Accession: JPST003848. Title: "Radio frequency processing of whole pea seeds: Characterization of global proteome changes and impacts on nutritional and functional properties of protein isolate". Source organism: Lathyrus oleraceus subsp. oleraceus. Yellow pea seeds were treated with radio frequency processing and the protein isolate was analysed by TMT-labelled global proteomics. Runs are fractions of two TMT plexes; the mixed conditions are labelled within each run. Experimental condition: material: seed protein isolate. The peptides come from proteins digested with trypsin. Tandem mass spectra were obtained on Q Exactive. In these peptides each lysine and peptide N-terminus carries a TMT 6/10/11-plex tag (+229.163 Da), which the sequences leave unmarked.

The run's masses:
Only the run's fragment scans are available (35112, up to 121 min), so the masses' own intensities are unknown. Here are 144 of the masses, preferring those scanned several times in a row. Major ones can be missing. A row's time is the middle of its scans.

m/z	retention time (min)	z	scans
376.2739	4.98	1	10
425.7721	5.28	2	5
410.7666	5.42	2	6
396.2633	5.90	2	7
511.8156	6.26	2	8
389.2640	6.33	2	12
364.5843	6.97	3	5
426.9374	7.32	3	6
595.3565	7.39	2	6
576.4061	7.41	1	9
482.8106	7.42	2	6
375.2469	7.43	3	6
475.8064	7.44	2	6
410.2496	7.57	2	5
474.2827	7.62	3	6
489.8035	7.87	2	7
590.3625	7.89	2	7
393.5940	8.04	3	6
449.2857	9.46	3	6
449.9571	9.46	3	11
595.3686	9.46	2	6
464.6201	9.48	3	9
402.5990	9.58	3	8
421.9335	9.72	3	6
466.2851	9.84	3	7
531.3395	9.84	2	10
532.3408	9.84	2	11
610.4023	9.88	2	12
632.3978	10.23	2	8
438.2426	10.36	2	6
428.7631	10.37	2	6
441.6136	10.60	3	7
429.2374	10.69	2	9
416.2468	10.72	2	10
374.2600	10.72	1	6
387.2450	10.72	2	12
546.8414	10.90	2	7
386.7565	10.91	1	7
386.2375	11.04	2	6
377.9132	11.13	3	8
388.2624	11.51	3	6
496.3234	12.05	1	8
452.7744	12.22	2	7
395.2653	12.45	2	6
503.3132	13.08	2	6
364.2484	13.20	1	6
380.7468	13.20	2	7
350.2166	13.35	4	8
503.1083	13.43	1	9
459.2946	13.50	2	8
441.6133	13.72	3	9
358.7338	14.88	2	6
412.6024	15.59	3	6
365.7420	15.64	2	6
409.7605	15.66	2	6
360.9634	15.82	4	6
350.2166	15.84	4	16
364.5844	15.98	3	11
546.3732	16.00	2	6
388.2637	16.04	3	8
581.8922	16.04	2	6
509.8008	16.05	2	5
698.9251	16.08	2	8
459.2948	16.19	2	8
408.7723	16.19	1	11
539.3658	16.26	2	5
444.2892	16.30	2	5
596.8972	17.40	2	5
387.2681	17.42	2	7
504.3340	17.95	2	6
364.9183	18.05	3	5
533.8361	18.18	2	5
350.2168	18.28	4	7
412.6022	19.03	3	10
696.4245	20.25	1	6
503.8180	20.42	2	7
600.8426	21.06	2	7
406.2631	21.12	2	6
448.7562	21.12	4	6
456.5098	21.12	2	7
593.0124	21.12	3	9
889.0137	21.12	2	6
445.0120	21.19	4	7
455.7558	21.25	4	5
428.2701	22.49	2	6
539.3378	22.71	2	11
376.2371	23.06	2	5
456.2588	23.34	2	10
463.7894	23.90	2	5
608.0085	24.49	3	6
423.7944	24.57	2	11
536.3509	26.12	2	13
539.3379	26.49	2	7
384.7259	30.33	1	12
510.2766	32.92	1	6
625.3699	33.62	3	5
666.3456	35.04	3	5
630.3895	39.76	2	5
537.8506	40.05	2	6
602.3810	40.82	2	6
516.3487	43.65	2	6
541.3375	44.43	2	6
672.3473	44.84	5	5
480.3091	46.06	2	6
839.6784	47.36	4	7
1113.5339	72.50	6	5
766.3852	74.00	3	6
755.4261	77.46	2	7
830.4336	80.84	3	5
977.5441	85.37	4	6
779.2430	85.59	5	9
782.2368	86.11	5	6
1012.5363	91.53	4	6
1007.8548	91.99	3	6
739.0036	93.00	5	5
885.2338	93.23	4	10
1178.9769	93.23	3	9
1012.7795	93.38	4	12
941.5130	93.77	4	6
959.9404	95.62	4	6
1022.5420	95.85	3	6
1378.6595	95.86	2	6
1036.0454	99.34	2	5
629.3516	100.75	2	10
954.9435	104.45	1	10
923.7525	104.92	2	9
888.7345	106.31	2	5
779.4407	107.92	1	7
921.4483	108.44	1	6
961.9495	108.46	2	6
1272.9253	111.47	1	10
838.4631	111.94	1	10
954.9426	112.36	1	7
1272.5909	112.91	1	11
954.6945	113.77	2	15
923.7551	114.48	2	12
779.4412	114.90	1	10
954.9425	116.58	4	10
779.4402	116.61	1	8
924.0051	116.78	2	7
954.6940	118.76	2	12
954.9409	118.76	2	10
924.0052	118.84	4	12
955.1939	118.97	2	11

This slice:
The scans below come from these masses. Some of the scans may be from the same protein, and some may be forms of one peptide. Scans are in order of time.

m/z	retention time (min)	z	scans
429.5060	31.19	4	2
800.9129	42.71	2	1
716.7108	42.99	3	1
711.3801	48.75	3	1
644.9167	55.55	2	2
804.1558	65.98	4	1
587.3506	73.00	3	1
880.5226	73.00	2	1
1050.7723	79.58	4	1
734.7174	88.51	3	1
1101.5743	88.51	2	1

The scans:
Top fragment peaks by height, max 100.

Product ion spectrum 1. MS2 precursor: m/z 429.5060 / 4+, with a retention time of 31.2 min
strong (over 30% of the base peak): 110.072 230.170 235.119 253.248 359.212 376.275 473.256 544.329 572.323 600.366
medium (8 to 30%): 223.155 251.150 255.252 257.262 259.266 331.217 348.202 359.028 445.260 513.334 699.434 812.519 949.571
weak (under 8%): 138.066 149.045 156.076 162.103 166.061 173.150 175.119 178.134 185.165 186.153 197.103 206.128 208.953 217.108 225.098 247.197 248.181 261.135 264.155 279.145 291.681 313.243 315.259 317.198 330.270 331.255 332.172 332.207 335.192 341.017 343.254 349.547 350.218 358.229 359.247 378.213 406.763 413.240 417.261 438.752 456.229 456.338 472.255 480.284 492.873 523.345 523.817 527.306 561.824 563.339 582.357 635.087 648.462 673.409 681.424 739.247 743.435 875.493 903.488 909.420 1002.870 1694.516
Suggested sequence: ENVPPHLVSHK
Conf.: almost certain
Protein: Glucose-6-phosphate isomerase (KIW84_011990, A0A9D5BGD5)
Annotated peaks:
| m/z | ion |
|---|---|
| 110.072 | imm. H |
| 197.103 | internal SH-CO |
| 223.155 | internal HL-CO |
| 225.098 | internal SH |
| 230.170 | tag ion |
| 235.119 | internal PH |
| 251.150 | internal HL |
| 291.681 | y3-H2O^2+ |
| 317.198 | y6^3+ |
| 331.217 | a1 |
| 332.172 | internal PPH |
| 348.202 | internal PHL |
| 349.547 | y7^3+ |
| 350.218 | y4^2+ |
| 359.212 | b1 |
| 359.247 | y1-NH3 |
| 376.275 | y1 |
| 406.763 | y5^2+ |
| 445.260 | a2 |
| 456.229 | b2-NH3 |
| 473.256 | b2 |
| 513.334 | y2 |
| 523.817 | y7^2+ |
| 544.329 | a3 |
| 563.339 | y8-H2O^2+ |
| 572.323 | b3 |
| 582.357 | y3-H2O |
| 600.366 | y3 |
| 681.424 | y4-H2O |
| 699.434 | y4 |
| 812.519 | y5 |
| 875.493 | a6 |
| 903.488 | b6 |
| 949.571 | y6 |

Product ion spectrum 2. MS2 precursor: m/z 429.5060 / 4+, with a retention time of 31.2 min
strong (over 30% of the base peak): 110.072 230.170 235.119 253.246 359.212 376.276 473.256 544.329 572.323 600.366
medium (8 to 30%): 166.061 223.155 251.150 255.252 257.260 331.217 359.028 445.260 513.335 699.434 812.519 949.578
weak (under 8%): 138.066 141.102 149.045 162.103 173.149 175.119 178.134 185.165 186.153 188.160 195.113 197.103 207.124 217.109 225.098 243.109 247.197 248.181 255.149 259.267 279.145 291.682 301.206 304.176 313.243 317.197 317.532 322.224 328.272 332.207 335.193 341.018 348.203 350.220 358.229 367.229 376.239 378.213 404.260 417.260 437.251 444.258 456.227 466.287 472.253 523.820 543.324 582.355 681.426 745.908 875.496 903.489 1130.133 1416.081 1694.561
Same precursor as scan 1 and at about the same time. Shared peaks include scan 1's y2, y3, y4, y4^2+, y5, y6, y6^3+ and y7^2+.
Suggested sequence: ENVPPHLVSHK
Conf.: almost certain
Protein: Glucose-6-phosphate isomerase (KIW84_011990, A0A9D5BGD5)
Annotated peaks:
| m/z | ion |
|---|---|
| 110.072 | imm. H |
| 195.113 | internal PP |
| 197.103 | internal SH-CO |
| 207.124 | internal PH-CO |
| 223.155 | internal HL-CO |
| 225.098 | internal SH |
| 230.170 | tag ion |
| 235.119 | internal PH |
| 251.150 | internal HL |
| 291.682 | y3-H2O^2+ |
| 317.197 | y6^3+ |
| 331.217 | a1 |
| 348.203 | internal PHL |
| 350.220 | y4^2+ |
| 359.212 | b1 |
| 376.276 | y1 |
| 437.251 | internal HLVS |
| 445.260 | a2 |
| 456.227 | b2-NH3 |
| 466.287 | y6-H2O^2+ |
| 473.256 | b2 |
| 513.335 | y2 |
| 523.820 | y7^2+ |
| 544.329 | a3 |
| 572.323 | b3 |
| 582.355 | y3-H2O |
| 600.366 | y3 |
| 681.426 | y4-H2O |
| 699.434 | y4 |
| 812.519 | y5 |
| 875.496 | a6 |
| 903.489 | b6 |
| 949.578 | y6 |

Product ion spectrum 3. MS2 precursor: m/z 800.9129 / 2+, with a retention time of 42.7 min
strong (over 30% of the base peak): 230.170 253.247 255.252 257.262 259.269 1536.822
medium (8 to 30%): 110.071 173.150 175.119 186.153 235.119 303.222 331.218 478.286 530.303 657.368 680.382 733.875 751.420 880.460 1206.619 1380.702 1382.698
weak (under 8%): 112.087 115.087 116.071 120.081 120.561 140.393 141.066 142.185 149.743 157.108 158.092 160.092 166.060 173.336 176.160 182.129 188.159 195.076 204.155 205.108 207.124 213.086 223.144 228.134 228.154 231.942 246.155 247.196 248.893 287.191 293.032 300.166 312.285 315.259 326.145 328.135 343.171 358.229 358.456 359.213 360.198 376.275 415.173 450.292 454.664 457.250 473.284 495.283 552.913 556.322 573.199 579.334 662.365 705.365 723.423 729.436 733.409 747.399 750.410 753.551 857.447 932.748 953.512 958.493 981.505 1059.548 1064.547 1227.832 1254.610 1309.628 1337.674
Suggested sequence: TFTTAETM(+15.99)LNAR
Conf.: almost certain
Protein: Glucose-6-phosphate isomerase (KIW84_011990, A0A9D5BGD5)
Annotated peaks:
| m/z | ion |
|---|---|
| 112.087 | imm. R-NH3 |
| 120.081 | imm. F |
| 157.108 | y1-H2O |
| 158.092 | y1-NH3 |
| 175.119 | y1 |
| 230.170 | tag ion |
| 246.155 | y2 |
| 303.222 | a1 |
| 331.218 | b1 |
| 343.171 | y3-NH3 |
| 360.198 | y3 |
| 450.292 | a2 |
| 473.284 | y4 |
| 478.286 | b2 |
| 556.322 | y5-CH4SO |
| 579.334 | b3 |
| 657.368 | y6-CH4SO |
| 662.365 | b4-H2O |
| 680.382 | b4 |
| 723.423 | a5 |
| 733.409 | b5-H2O |
| 751.420 | b5 |
| 857.447 | y8-CH4SO |
| 880.460 | b6 |
| 953.512 | a7 |
| 958.493 | y9-CH4SO |
| 981.505 | b7 |
| 1059.548 | y10-CH4SO |
| 1064.547 | b8-CH4SO |

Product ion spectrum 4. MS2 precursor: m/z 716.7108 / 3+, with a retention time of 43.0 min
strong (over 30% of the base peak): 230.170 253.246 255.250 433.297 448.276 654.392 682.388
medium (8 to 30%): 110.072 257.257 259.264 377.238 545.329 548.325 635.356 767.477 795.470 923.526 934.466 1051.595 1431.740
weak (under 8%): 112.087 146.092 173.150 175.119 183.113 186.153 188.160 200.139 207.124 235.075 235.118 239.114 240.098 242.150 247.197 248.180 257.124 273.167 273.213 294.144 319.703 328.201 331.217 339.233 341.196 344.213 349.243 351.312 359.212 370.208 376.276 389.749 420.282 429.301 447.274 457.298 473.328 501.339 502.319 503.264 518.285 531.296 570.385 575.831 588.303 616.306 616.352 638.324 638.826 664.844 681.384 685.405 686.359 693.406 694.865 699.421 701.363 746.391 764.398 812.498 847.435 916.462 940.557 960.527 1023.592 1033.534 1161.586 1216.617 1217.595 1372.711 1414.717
Suggested sequence: FAPHIQQVSM(+15.99)ESN(+0.98)GK
Conf.: almost certain
Protein: Glucose-6-phosphate isomerase (KIW84_011990, A0A9D5BGD5)
Annotated peaks:
| m/z | ion |
|---|---|
| 110.072 | imm. H |
| 207.124 | internal PH-CO |
| 230.170 | tag ion |
| 235.075 | internal SM(+15.99) |
| 235.118 | internal PH |
| 242.150 | internal IQ |
| 257.124 | internal QQ |
| 349.243 | a1 |
| 370.208 | internal IQQ |
| 376.276 | y1 |
| 377.238 | b1 |
| 420.282 | a2 |
| 433.297 | y2 |
| 448.276 | b2 |
| 531.296 | y3-NH3 |
| 545.329 | b3 |
| 548.325 | y3 |
| 575.831 | b8^2+ |
| 635.356 | y4 |
| 654.392 | a4 |
| 682.388 | b4 |
| 746.391 | y5-H2O |
| 764.398 | y5 |
| 767.477 | a5 |
| 795.470 | b5 |
| 847.435 | y6-CH4SO |
| 923.526 | b6 |
| 934.466 | y7-CH4SO |
| 1023.592 | a7 |
| 1033.534 | y8-CH4SO |
| 1051.595 | b7 |

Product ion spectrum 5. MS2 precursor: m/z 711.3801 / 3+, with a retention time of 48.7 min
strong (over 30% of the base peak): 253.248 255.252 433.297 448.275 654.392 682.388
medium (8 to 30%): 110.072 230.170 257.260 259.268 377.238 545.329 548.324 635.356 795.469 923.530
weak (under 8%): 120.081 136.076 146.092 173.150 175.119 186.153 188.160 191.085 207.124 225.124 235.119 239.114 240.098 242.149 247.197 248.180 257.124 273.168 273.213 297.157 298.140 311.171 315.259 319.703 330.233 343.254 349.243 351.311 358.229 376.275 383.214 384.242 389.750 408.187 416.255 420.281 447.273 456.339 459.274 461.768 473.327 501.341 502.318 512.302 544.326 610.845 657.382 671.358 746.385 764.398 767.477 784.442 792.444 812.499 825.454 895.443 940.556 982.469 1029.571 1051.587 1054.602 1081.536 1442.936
Compared with scan 4, the neutral mass is about 15.99 Da lighter. Shared peaks include that scan's b5, b6, b7, y1, y2, y3, y4 and y5.
Suggested sequence: FAPHIQQVSMESN(+0.98)GK
Conf.: almost certain
Protein: Glucose-6-phosphate isomerase (KIW84_011990, A0A9D5BGD5)
Annotated peaks:
| m/z | ion |
|---|---|
| 110.072 | imm. H |
| 120.081 | imm. F |
| 207.124 | internal PH-CO |
| 230.170 | tag ion |
| 235.119 | internal PH |
| 242.149 | internal IQ |
| 257.124 | internal QQ |
| 349.243 | a1 |
| 376.275 | y1 |
| 377.238 | b1 |
| 420.281 | a2 |
| 433.297 | y2 |
| 448.275 | b2 |
| 545.329 | b3 |
| 548.324 | y3 |
| 635.356 | y4 |
| 654.392 | a4 |
| 682.388 | b4 |
| 746.385 | y5-H2O |
| 764.398 | y5 |
| 767.477 | a5 |
| 795.469 | b5 |
| 895.443 | y6 |
| 923.530 | b6 |
| 982.469 | y7 |
| 1051.587 | b7 |
| 1081.536 | y8 |

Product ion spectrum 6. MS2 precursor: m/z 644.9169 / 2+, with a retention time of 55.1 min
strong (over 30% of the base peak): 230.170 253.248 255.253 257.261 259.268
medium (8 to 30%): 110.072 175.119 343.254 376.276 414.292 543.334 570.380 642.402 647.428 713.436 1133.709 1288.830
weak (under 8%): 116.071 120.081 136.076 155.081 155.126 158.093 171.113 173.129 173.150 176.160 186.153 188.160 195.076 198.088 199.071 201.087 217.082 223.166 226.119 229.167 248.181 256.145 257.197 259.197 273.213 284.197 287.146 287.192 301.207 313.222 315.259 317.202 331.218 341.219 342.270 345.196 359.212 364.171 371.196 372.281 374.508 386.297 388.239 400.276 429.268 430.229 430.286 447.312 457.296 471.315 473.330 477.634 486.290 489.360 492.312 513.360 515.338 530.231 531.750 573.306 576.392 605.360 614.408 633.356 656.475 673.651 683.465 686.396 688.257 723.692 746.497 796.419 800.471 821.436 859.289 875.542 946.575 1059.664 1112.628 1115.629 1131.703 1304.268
Suggested sequence: LAEVASLK
Conf.: almost certain
Protein: Glucose-6-phosphate isomerase (KIW84_011990, A0A9D5BGD5)
Annotated peaks:
| m/z | ion |
|---|---|
| 230.170 | tag ion |
| 315.259 | a1 |
| 343.254 | b1 |
| 376.276 | y1 |
| 386.297 | a2 |
| 414.292 | b2 |
| 429.268 | y6-H2O^2+ |
| 489.360 | y2 |
| 515.338 | a3 |
| 543.334 | b3 |
| 576.392 | y3 |
| 614.408 | a4 |
| 642.402 | b4 |
| 647.428 | y4 |
| 713.436 | b5 |
| 746.497 | y5 |
| 800.471 | b6 |
| 875.542 | y6 |
| 946.575 | y7 |
| 1288.830 | parent |

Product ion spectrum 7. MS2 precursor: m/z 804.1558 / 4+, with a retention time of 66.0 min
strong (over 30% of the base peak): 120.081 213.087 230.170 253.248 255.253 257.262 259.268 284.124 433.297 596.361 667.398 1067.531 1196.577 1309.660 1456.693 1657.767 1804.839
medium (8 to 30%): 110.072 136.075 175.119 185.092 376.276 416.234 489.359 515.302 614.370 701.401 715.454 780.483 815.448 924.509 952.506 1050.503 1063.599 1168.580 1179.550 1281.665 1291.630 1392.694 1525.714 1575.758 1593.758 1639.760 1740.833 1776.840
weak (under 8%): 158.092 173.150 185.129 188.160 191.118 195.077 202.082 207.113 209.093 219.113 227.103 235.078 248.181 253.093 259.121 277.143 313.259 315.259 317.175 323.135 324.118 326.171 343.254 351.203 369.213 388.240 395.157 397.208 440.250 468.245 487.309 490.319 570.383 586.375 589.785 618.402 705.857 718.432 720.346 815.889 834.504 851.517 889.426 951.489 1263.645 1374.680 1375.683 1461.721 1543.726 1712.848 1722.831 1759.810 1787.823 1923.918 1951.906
Suggested sequence: GEVVSNHDELM(+15.99)SNFFAQPDALAYGK
Conf.: almost certain
Protein: Glucose-6-phosphate isomerase (KIW84_011990, A0A9D5BGD5)
Annotated peaks:
| m/z | ion |
|---|---|
| 110.072 | imm. H |
| 120.081 | imm. F |
| 136.075 | imm. Y |
| 185.092 | internal PD-CO |
| 185.129 | internal AL |
| 191.118 | internal FA-CO |
| 202.082 | internal SN |
| 213.087 | internal PD |
| 219.113 | internal FA |
| 230.170 | tag ion |
| 253.093 | internal HD |
| 284.124 | internal PDA |
| 376.276 | y1 |
| 388.240 | a2 |
| 397.208 | internal PDAL |
| 416.234 | b2 |
| 433.297 | y2 |
| 468.245 | b7-NH3^2+ |
| 487.309 | a3 |
| 515.302 | b3 |
| 586.375 | a4 |
| 589.785 | b9-H2O^2+ |
| 596.361 | y3 |
| 614.370 | b4 |
| 667.398 | y4 |
| 701.401 | b5 |
| 780.483 | y5 |
| 815.448 | b6 |
| 851.517 | y6 |
| 924.509 | a7 |
| 952.506 | b7 |
| 1050.503 | b8-NH3 |
| 1063.599 | y8 |
| 1067.531 | b8 |
| 1168.580 | a9 |
| 1179.550 | b9-NH3 |
| 1196.577 | b9 |
| 1281.665 | a10 |
| 1309.660 | b10 |
| 1392.694 | b11-CH4SO |
| 1456.693 | b11 |
| 1525.714 | b12-H2O |
| 1543.726 | b12 |
| 1639.760 | b13-H2O |
| 1657.767 | b13 |
| 1740.833 | b14-CH4SO |
| 1776.840 | a14 |
| 1787.823 | b14-NH3 |
| 1804.839 | b14 |
| 1923.918 | a15 |
| 1951.906 | b15 |

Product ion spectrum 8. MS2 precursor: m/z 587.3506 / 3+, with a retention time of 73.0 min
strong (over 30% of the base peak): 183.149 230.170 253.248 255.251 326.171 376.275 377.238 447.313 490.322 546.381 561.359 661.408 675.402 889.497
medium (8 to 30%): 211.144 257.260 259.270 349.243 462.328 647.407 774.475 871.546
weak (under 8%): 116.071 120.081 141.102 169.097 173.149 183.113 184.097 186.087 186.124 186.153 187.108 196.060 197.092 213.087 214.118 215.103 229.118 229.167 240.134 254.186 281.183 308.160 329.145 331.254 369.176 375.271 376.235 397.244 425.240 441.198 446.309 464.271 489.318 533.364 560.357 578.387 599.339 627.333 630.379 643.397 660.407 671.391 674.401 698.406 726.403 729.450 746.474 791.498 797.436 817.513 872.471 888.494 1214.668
Suggested sequence: FLANVDPIDVAK
Conf.: almost certain
Protein: Glucose-6-phosphate isomerase (KIW84_011990, A0A9D5BGD5)
Annotated peaks:
| m/z | ion |
|---|---|
| 120.081 | imm. F |
| 183.149 | internal PI-CO |
| 186.087 | internal AN |
| 186.124 | internal NV-CO |
| 187.108 | internal VD-CO |
| 211.144 | internal PI |
| 213.087 | internal DP |
| 214.118 | internal NV |
| 215.103 | internal VD |
| 229.118 | internal ID |
| 230.170 | tag ion |
| 326.171 | internal DPI |
| 329.145 | internal NVD |
| 349.243 | a1 |
| 376.275 | y1 |
| 377.238 | b1 |
| 425.240 | internal VDPI |
| 441.198 | internal DPID |
| 447.313 | y2 |
| 462.328 | a2 |
| 490.322 | b2 |
| 533.364 | a3 |
| 546.381 | y3 |
| 561.359 | b3 |
| 643.397 | y4-H2O |
| 647.407 | a4 |
| 661.408 | y4 |
| 675.402 | b4 |
| 746.474 | a5 |
| 774.475 | b5 |
| 871.546 | y6 |
| 872.471 | b6-NH3 |
| 889.497 | b6 |
| 1214.668 | b9 |

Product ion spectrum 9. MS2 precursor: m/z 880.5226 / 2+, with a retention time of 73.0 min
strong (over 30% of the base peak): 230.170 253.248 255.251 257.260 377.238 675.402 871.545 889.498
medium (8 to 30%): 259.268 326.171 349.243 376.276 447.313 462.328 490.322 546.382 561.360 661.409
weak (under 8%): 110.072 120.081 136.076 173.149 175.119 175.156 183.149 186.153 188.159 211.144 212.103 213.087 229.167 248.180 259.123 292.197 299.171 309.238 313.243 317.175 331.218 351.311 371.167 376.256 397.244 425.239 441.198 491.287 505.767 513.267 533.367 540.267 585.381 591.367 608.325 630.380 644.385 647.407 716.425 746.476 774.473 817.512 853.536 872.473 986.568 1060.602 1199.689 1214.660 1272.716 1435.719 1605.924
The same neutral mass as scan 8, in a different charge state and at about the same time. The peaks in common include that scan's b5, b6, b9, y1, y2, y3, y4 and y6.
Suggested sequence: FLANVDPIDVAK
Conf.: almost certain
Protein: Glucose-6-phosphate isomerase (KIW84_011990, A0A9D5BGD5)
Annotated peaks:
| m/z | ion |
|---|---|
| 120.081 | imm. F |
| 183.149 | internal PI-CO |
| 211.144 | internal PI |
| 213.087 | internal DP |
| 230.170 | tag ion |
| 299.171 | internal LAN |
| 326.171 | internal DPI |
| 349.243 | a1 |
| 376.276 | y1 |
| 377.238 | b1 |
| 425.239 | internal VDPI |
| 441.198 | internal DPID |
| 447.313 | y2 |
| 462.328 | a2 |
| 490.322 | b2 |
| 533.367 | a3 |
| 546.382 | y3 |
| 561.360 | b3 |
| 644.385 | y4-NH3 |
| 647.407 | a4 |
| 661.409 | y4 |
| 675.402 | b4 |
| 746.476 | a5 |
| 774.473 | b5 |
| 853.536 | y6-H2O |
| 871.545 | y6 |
| 872.473 | b6-NH3 |
| 889.498 | b6 |
| 1199.689 | y9 |
| 1214.660 | b9 |

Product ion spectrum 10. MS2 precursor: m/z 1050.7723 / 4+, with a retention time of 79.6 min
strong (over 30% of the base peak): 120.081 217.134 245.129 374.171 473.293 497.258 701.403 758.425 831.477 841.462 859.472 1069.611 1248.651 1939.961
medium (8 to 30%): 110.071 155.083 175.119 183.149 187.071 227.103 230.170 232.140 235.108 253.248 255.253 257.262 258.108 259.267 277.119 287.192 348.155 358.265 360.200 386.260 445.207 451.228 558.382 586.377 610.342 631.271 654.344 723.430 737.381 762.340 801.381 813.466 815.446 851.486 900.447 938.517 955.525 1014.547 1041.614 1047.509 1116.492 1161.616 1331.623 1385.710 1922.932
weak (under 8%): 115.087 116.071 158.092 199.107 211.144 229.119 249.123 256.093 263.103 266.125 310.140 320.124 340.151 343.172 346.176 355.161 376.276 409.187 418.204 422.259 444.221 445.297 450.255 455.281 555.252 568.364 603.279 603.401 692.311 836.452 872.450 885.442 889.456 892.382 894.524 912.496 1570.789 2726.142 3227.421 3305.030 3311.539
Suggested sequence: GVSIDGTPLPFEAGEIDFGEPGTNGQHSFYQLIHQGR
Conf.: almost certain
Protein: Glucose-6-phosphate isomerase (KIW84_011990, A0A9D5BGD5)
Annotated peaks:
| m/z | ion |
|---|---|
| 110.071 | imm. H |
| 120.081 | imm. F |
| 155.083 | internal PG |
| 158.092 | y1-NH3 |
| 175.119 | y1 |
| 183.149 | internal PL-CO |
| 187.071 | internal GE |
| 199.107 | internal TP |
| 211.144 | internal PL |
| 217.134 | internal PF-CO |
| 227.103 | internal EP |
| 229.119 | internal ID |
| 230.170 | tag ion |
| 232.140 | y2 |
| 235.108 | internal SF |
| 245.129 | internal PF |
| 249.123 | internal FE-CO |
| 258.108 | internal EAG |
| 263.103 | internal DF |
| 266.125 | internal QH |
| 277.119 | internal FE |
| 287.192 | b1 |
| 320.124 | internal DFG |
| 343.172 | y3-NH3 |
| 348.155 | internal FEA |
| 358.265 | a2 |
| 360.200 | y3 |
| 374.171 | internal PFE |
| 386.260 | b2 |
| 445.207 | internal PFEA |
| 445.297 | a3 |
| 455.281 | b3-H2O |
| 473.293 | b3 |
| 497.258 | y4 |
| 555.252 | internal PGTNGQ |
| 558.382 | a4 |
| 568.364 | b4-H2O |
| 586.377 | b4 |
| 610.342 | y5 |
| 631.271 | internal PFEAGE |
| 701.403 | b5 |
| 723.430 | y6 |
| 758.425 | b6 |
| 831.477 | a7 |
| 841.462 | b7-H2O |
| 851.486 | y7 |
| 859.472 | b7 |
| 938.517 | b8-H2O |
| 1014.547 | y8 |
| 1041.614 | a9 |
| 1069.611 | b9 |
| 1161.616 | y9 |
| 1248.651 | y10 |
| 1385.710 | y11 |
| 1570.789 | y13 |
| 1922.932 | y17-NH3 |
| 1939.961 | y17 |

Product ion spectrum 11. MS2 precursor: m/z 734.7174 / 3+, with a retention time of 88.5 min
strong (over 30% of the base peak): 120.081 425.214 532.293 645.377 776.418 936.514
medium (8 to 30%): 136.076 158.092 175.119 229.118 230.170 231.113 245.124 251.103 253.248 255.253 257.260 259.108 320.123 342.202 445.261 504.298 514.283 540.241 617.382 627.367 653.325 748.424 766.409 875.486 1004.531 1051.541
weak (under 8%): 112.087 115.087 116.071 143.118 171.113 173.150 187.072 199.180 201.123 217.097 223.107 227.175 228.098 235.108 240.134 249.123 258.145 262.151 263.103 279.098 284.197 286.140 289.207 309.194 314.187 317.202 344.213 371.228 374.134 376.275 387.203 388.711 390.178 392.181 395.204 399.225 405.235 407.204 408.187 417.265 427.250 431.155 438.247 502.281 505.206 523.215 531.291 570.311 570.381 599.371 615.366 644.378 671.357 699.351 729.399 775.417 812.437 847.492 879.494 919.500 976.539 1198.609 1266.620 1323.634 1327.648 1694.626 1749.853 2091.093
Suggested sequence: SQSLMVEFDGILLDYSR
Conf.: almost certain
Protein: Glucose-6-phosphate isomerase (KIW84_011990, A0A9D5BGD5)
Annotated peaks:
| m/z | ion |
|---|---|
| 112.087 | imm. R-NH3 |
| 120.081 | imm. F |
| 136.076 | imm. Y |
| 143.118 | internal GI-CO |
| 158.092 | y1-NH3 |
| 171.113 | internal GI |
| 175.119 | y1 |
| 199.180 | internal IL-CO |
| 201.123 | internal SL |
| 223.107 | internal YS-CO |
| 227.175 | internal IL |
| 229.118 | internal VE |
| 230.170 | tag ion |
| 235.108 | internal FD-CO |
| 245.124 | y2-NH3 |
| 251.103 | internal YS |
| 262.151 | y2 |
| 263.103 | internal FD |
| 279.098 | internal DY |
| 284.197 | internal GIL |
| 286.140 | internal DGI |
| 289.207 | a1 |
| 317.202 | b1 |
| 320.123 | internal FDG |
| 342.202 | internal LLD |
| 392.181 | internal LDY |
| 399.225 | internal DGIL |
| 407.204 | y3-H2O |
| 408.187 | y3-NH3 |
| 417.265 | a2 |
| 425.214 | y3 |
| 427.250 | b2-H2O |
| 445.261 | b2 |
| 504.298 | a3 |
| 514.283 | b3-H2O |
| 523.215 | y4-NH3 |
| 532.293 | b3 |
| 540.241 | y4 |
| 617.382 | a4 |
| 627.367 | b4-H2O |
| 645.377 | b4 |
| 653.325 | y5 |
| 748.424 | a5 |
| 766.409 | y6 |
| 776.418 | b5 |
| 847.492 | a6 |
| 875.486 | b6 |
| 879.494 | y7 |
| 936.514 | y8 |
| 976.539 | a7 |
| 1004.531 | b7 |
| 1051.541 | y9 |
| 1198.609 | y10 |
| 1266.620 | b9 |
| 1323.634 | b10 |
| 1327.648 | y11 |

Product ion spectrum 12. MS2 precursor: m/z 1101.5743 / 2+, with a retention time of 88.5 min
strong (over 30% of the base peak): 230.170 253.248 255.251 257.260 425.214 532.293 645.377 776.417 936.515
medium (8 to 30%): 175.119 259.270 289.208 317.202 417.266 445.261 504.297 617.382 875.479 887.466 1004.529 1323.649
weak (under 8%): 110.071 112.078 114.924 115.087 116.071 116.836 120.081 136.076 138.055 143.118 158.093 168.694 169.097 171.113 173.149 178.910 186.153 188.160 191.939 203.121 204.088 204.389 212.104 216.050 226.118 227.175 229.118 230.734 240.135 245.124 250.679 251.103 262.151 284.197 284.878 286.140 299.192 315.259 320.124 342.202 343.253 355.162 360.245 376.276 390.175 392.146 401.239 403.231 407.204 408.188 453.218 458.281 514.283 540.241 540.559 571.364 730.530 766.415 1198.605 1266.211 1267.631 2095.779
The same neutral mass as scan 11, in a different charge state and at about the same time. Recurring here: that scan's b10, y1, y2, y3, y4, y6, y8 and y10.
Suggested sequence: SQSLMVEFDGILLDYSR
Conf.: almost certain
Protein: Glucose-6-phosphate isomerase (KIW84_011990, A0A9D5BGD5)
Annotated peaks:
| m/z | ion |
|---|---|
| 120.081 | imm. F |
| 136.076 | imm. Y |
| 143.118 | internal GI-CO |
| 158.093 | y1-NH3 |
| 171.113 | internal GI |
| 175.119 | y1 |
| 227.175 | internal IL |
| 229.118 | internal VE |
| 230.170 | tag ion |
| 245.124 | y2-NH3 |
| 251.103 | internal YS |
| 262.151 | y2 |
| 284.197 | internal GIL |
| 286.140 | internal DGI |
| 289.208 | a1 |
| 317.202 | b1 |
| 320.124 | internal FDG |
| 342.202 | internal LLD |
| 392.146 | internal EFD |
| 407.204 | y3-H2O |
| 408.188 | y3-NH3 |
| 417.266 | a2 |
| 425.214 | y3 |
| 445.261 | b2 |
| 504.297 | a3 |
| 514.283 | b3-H2O |
| 532.293 | b3 |
| 540.241 | y4 |
| 617.382 | a4 |
| 645.377 | b4 |
| 766.415 | y6 |
| 776.417 | b5 |
| 875.479 | b6 |
| 936.515 | y8 |
| 1004.529 | b7 |
| 1198.605 | y10 |
| 1323.649 | b10 |

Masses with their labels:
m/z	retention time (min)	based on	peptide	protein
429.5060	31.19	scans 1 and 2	ENVPPHLVSHK	Glucose-6-phosphate isomerase (A0A9D5BGD5)
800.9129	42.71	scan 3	TFTTAETM(+15.99)LNAR	Glucose-6-phosphate isomerase (A0A9D5BGD5)
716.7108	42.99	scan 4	FAPHIQQVSM(+15.99)ESN(+0.98)GK	Glucose-6-phosphate isomerase (A0A9D5BGD5)
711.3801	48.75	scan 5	FAPHIQQVSMESN(+0.98)GK	Glucose-6-phosphate isomerase (A0A9D5BGD5)
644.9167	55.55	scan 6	LAEVASLK	Glucose-6-phosphate isomerase (A0A9D5BGD5)
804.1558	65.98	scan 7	GEVVSNHDELM(+15.99)SNFFAQPDALAYGK	Glucose-6-phosphate isomerase (A0A9D5BGD5)
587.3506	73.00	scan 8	FLANVDPIDVAK	Glucose-6-phosphate isomerase (A0A9D5BGD5)
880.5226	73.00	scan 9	FLANVDPIDVAK	Glucose-6-phosphate isomerase (A0A9D5BGD5)
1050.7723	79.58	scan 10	GVSIDGTPLPFEAGEIDFGEPGTNGQHSFYQLIHQGR	Glucose-6-phosphate isomerase (A0A9D5BGD5)
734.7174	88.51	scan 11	SQSLMVEFDGILLDYSR	Glucose-6-phosphate isomerase (A0A9D5BGD5)
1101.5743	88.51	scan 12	SQSLMVEFDGILLDYSR	Glucose-6-phosphate isomerase (A0A9D5BGD5)

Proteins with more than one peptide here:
- Scans 1, 2, 3, 4, 5, 6, 7, 8, 9, 10, 11 and 12: 8 peptides of Glucose-6-phosphate isomerase (KIW84_011990, A0A9D5BGD5). These scans cover residues 38-54, 68-75, 185-196, 214-225, 360-411, 431-455 and 463-473 of its 578 residues.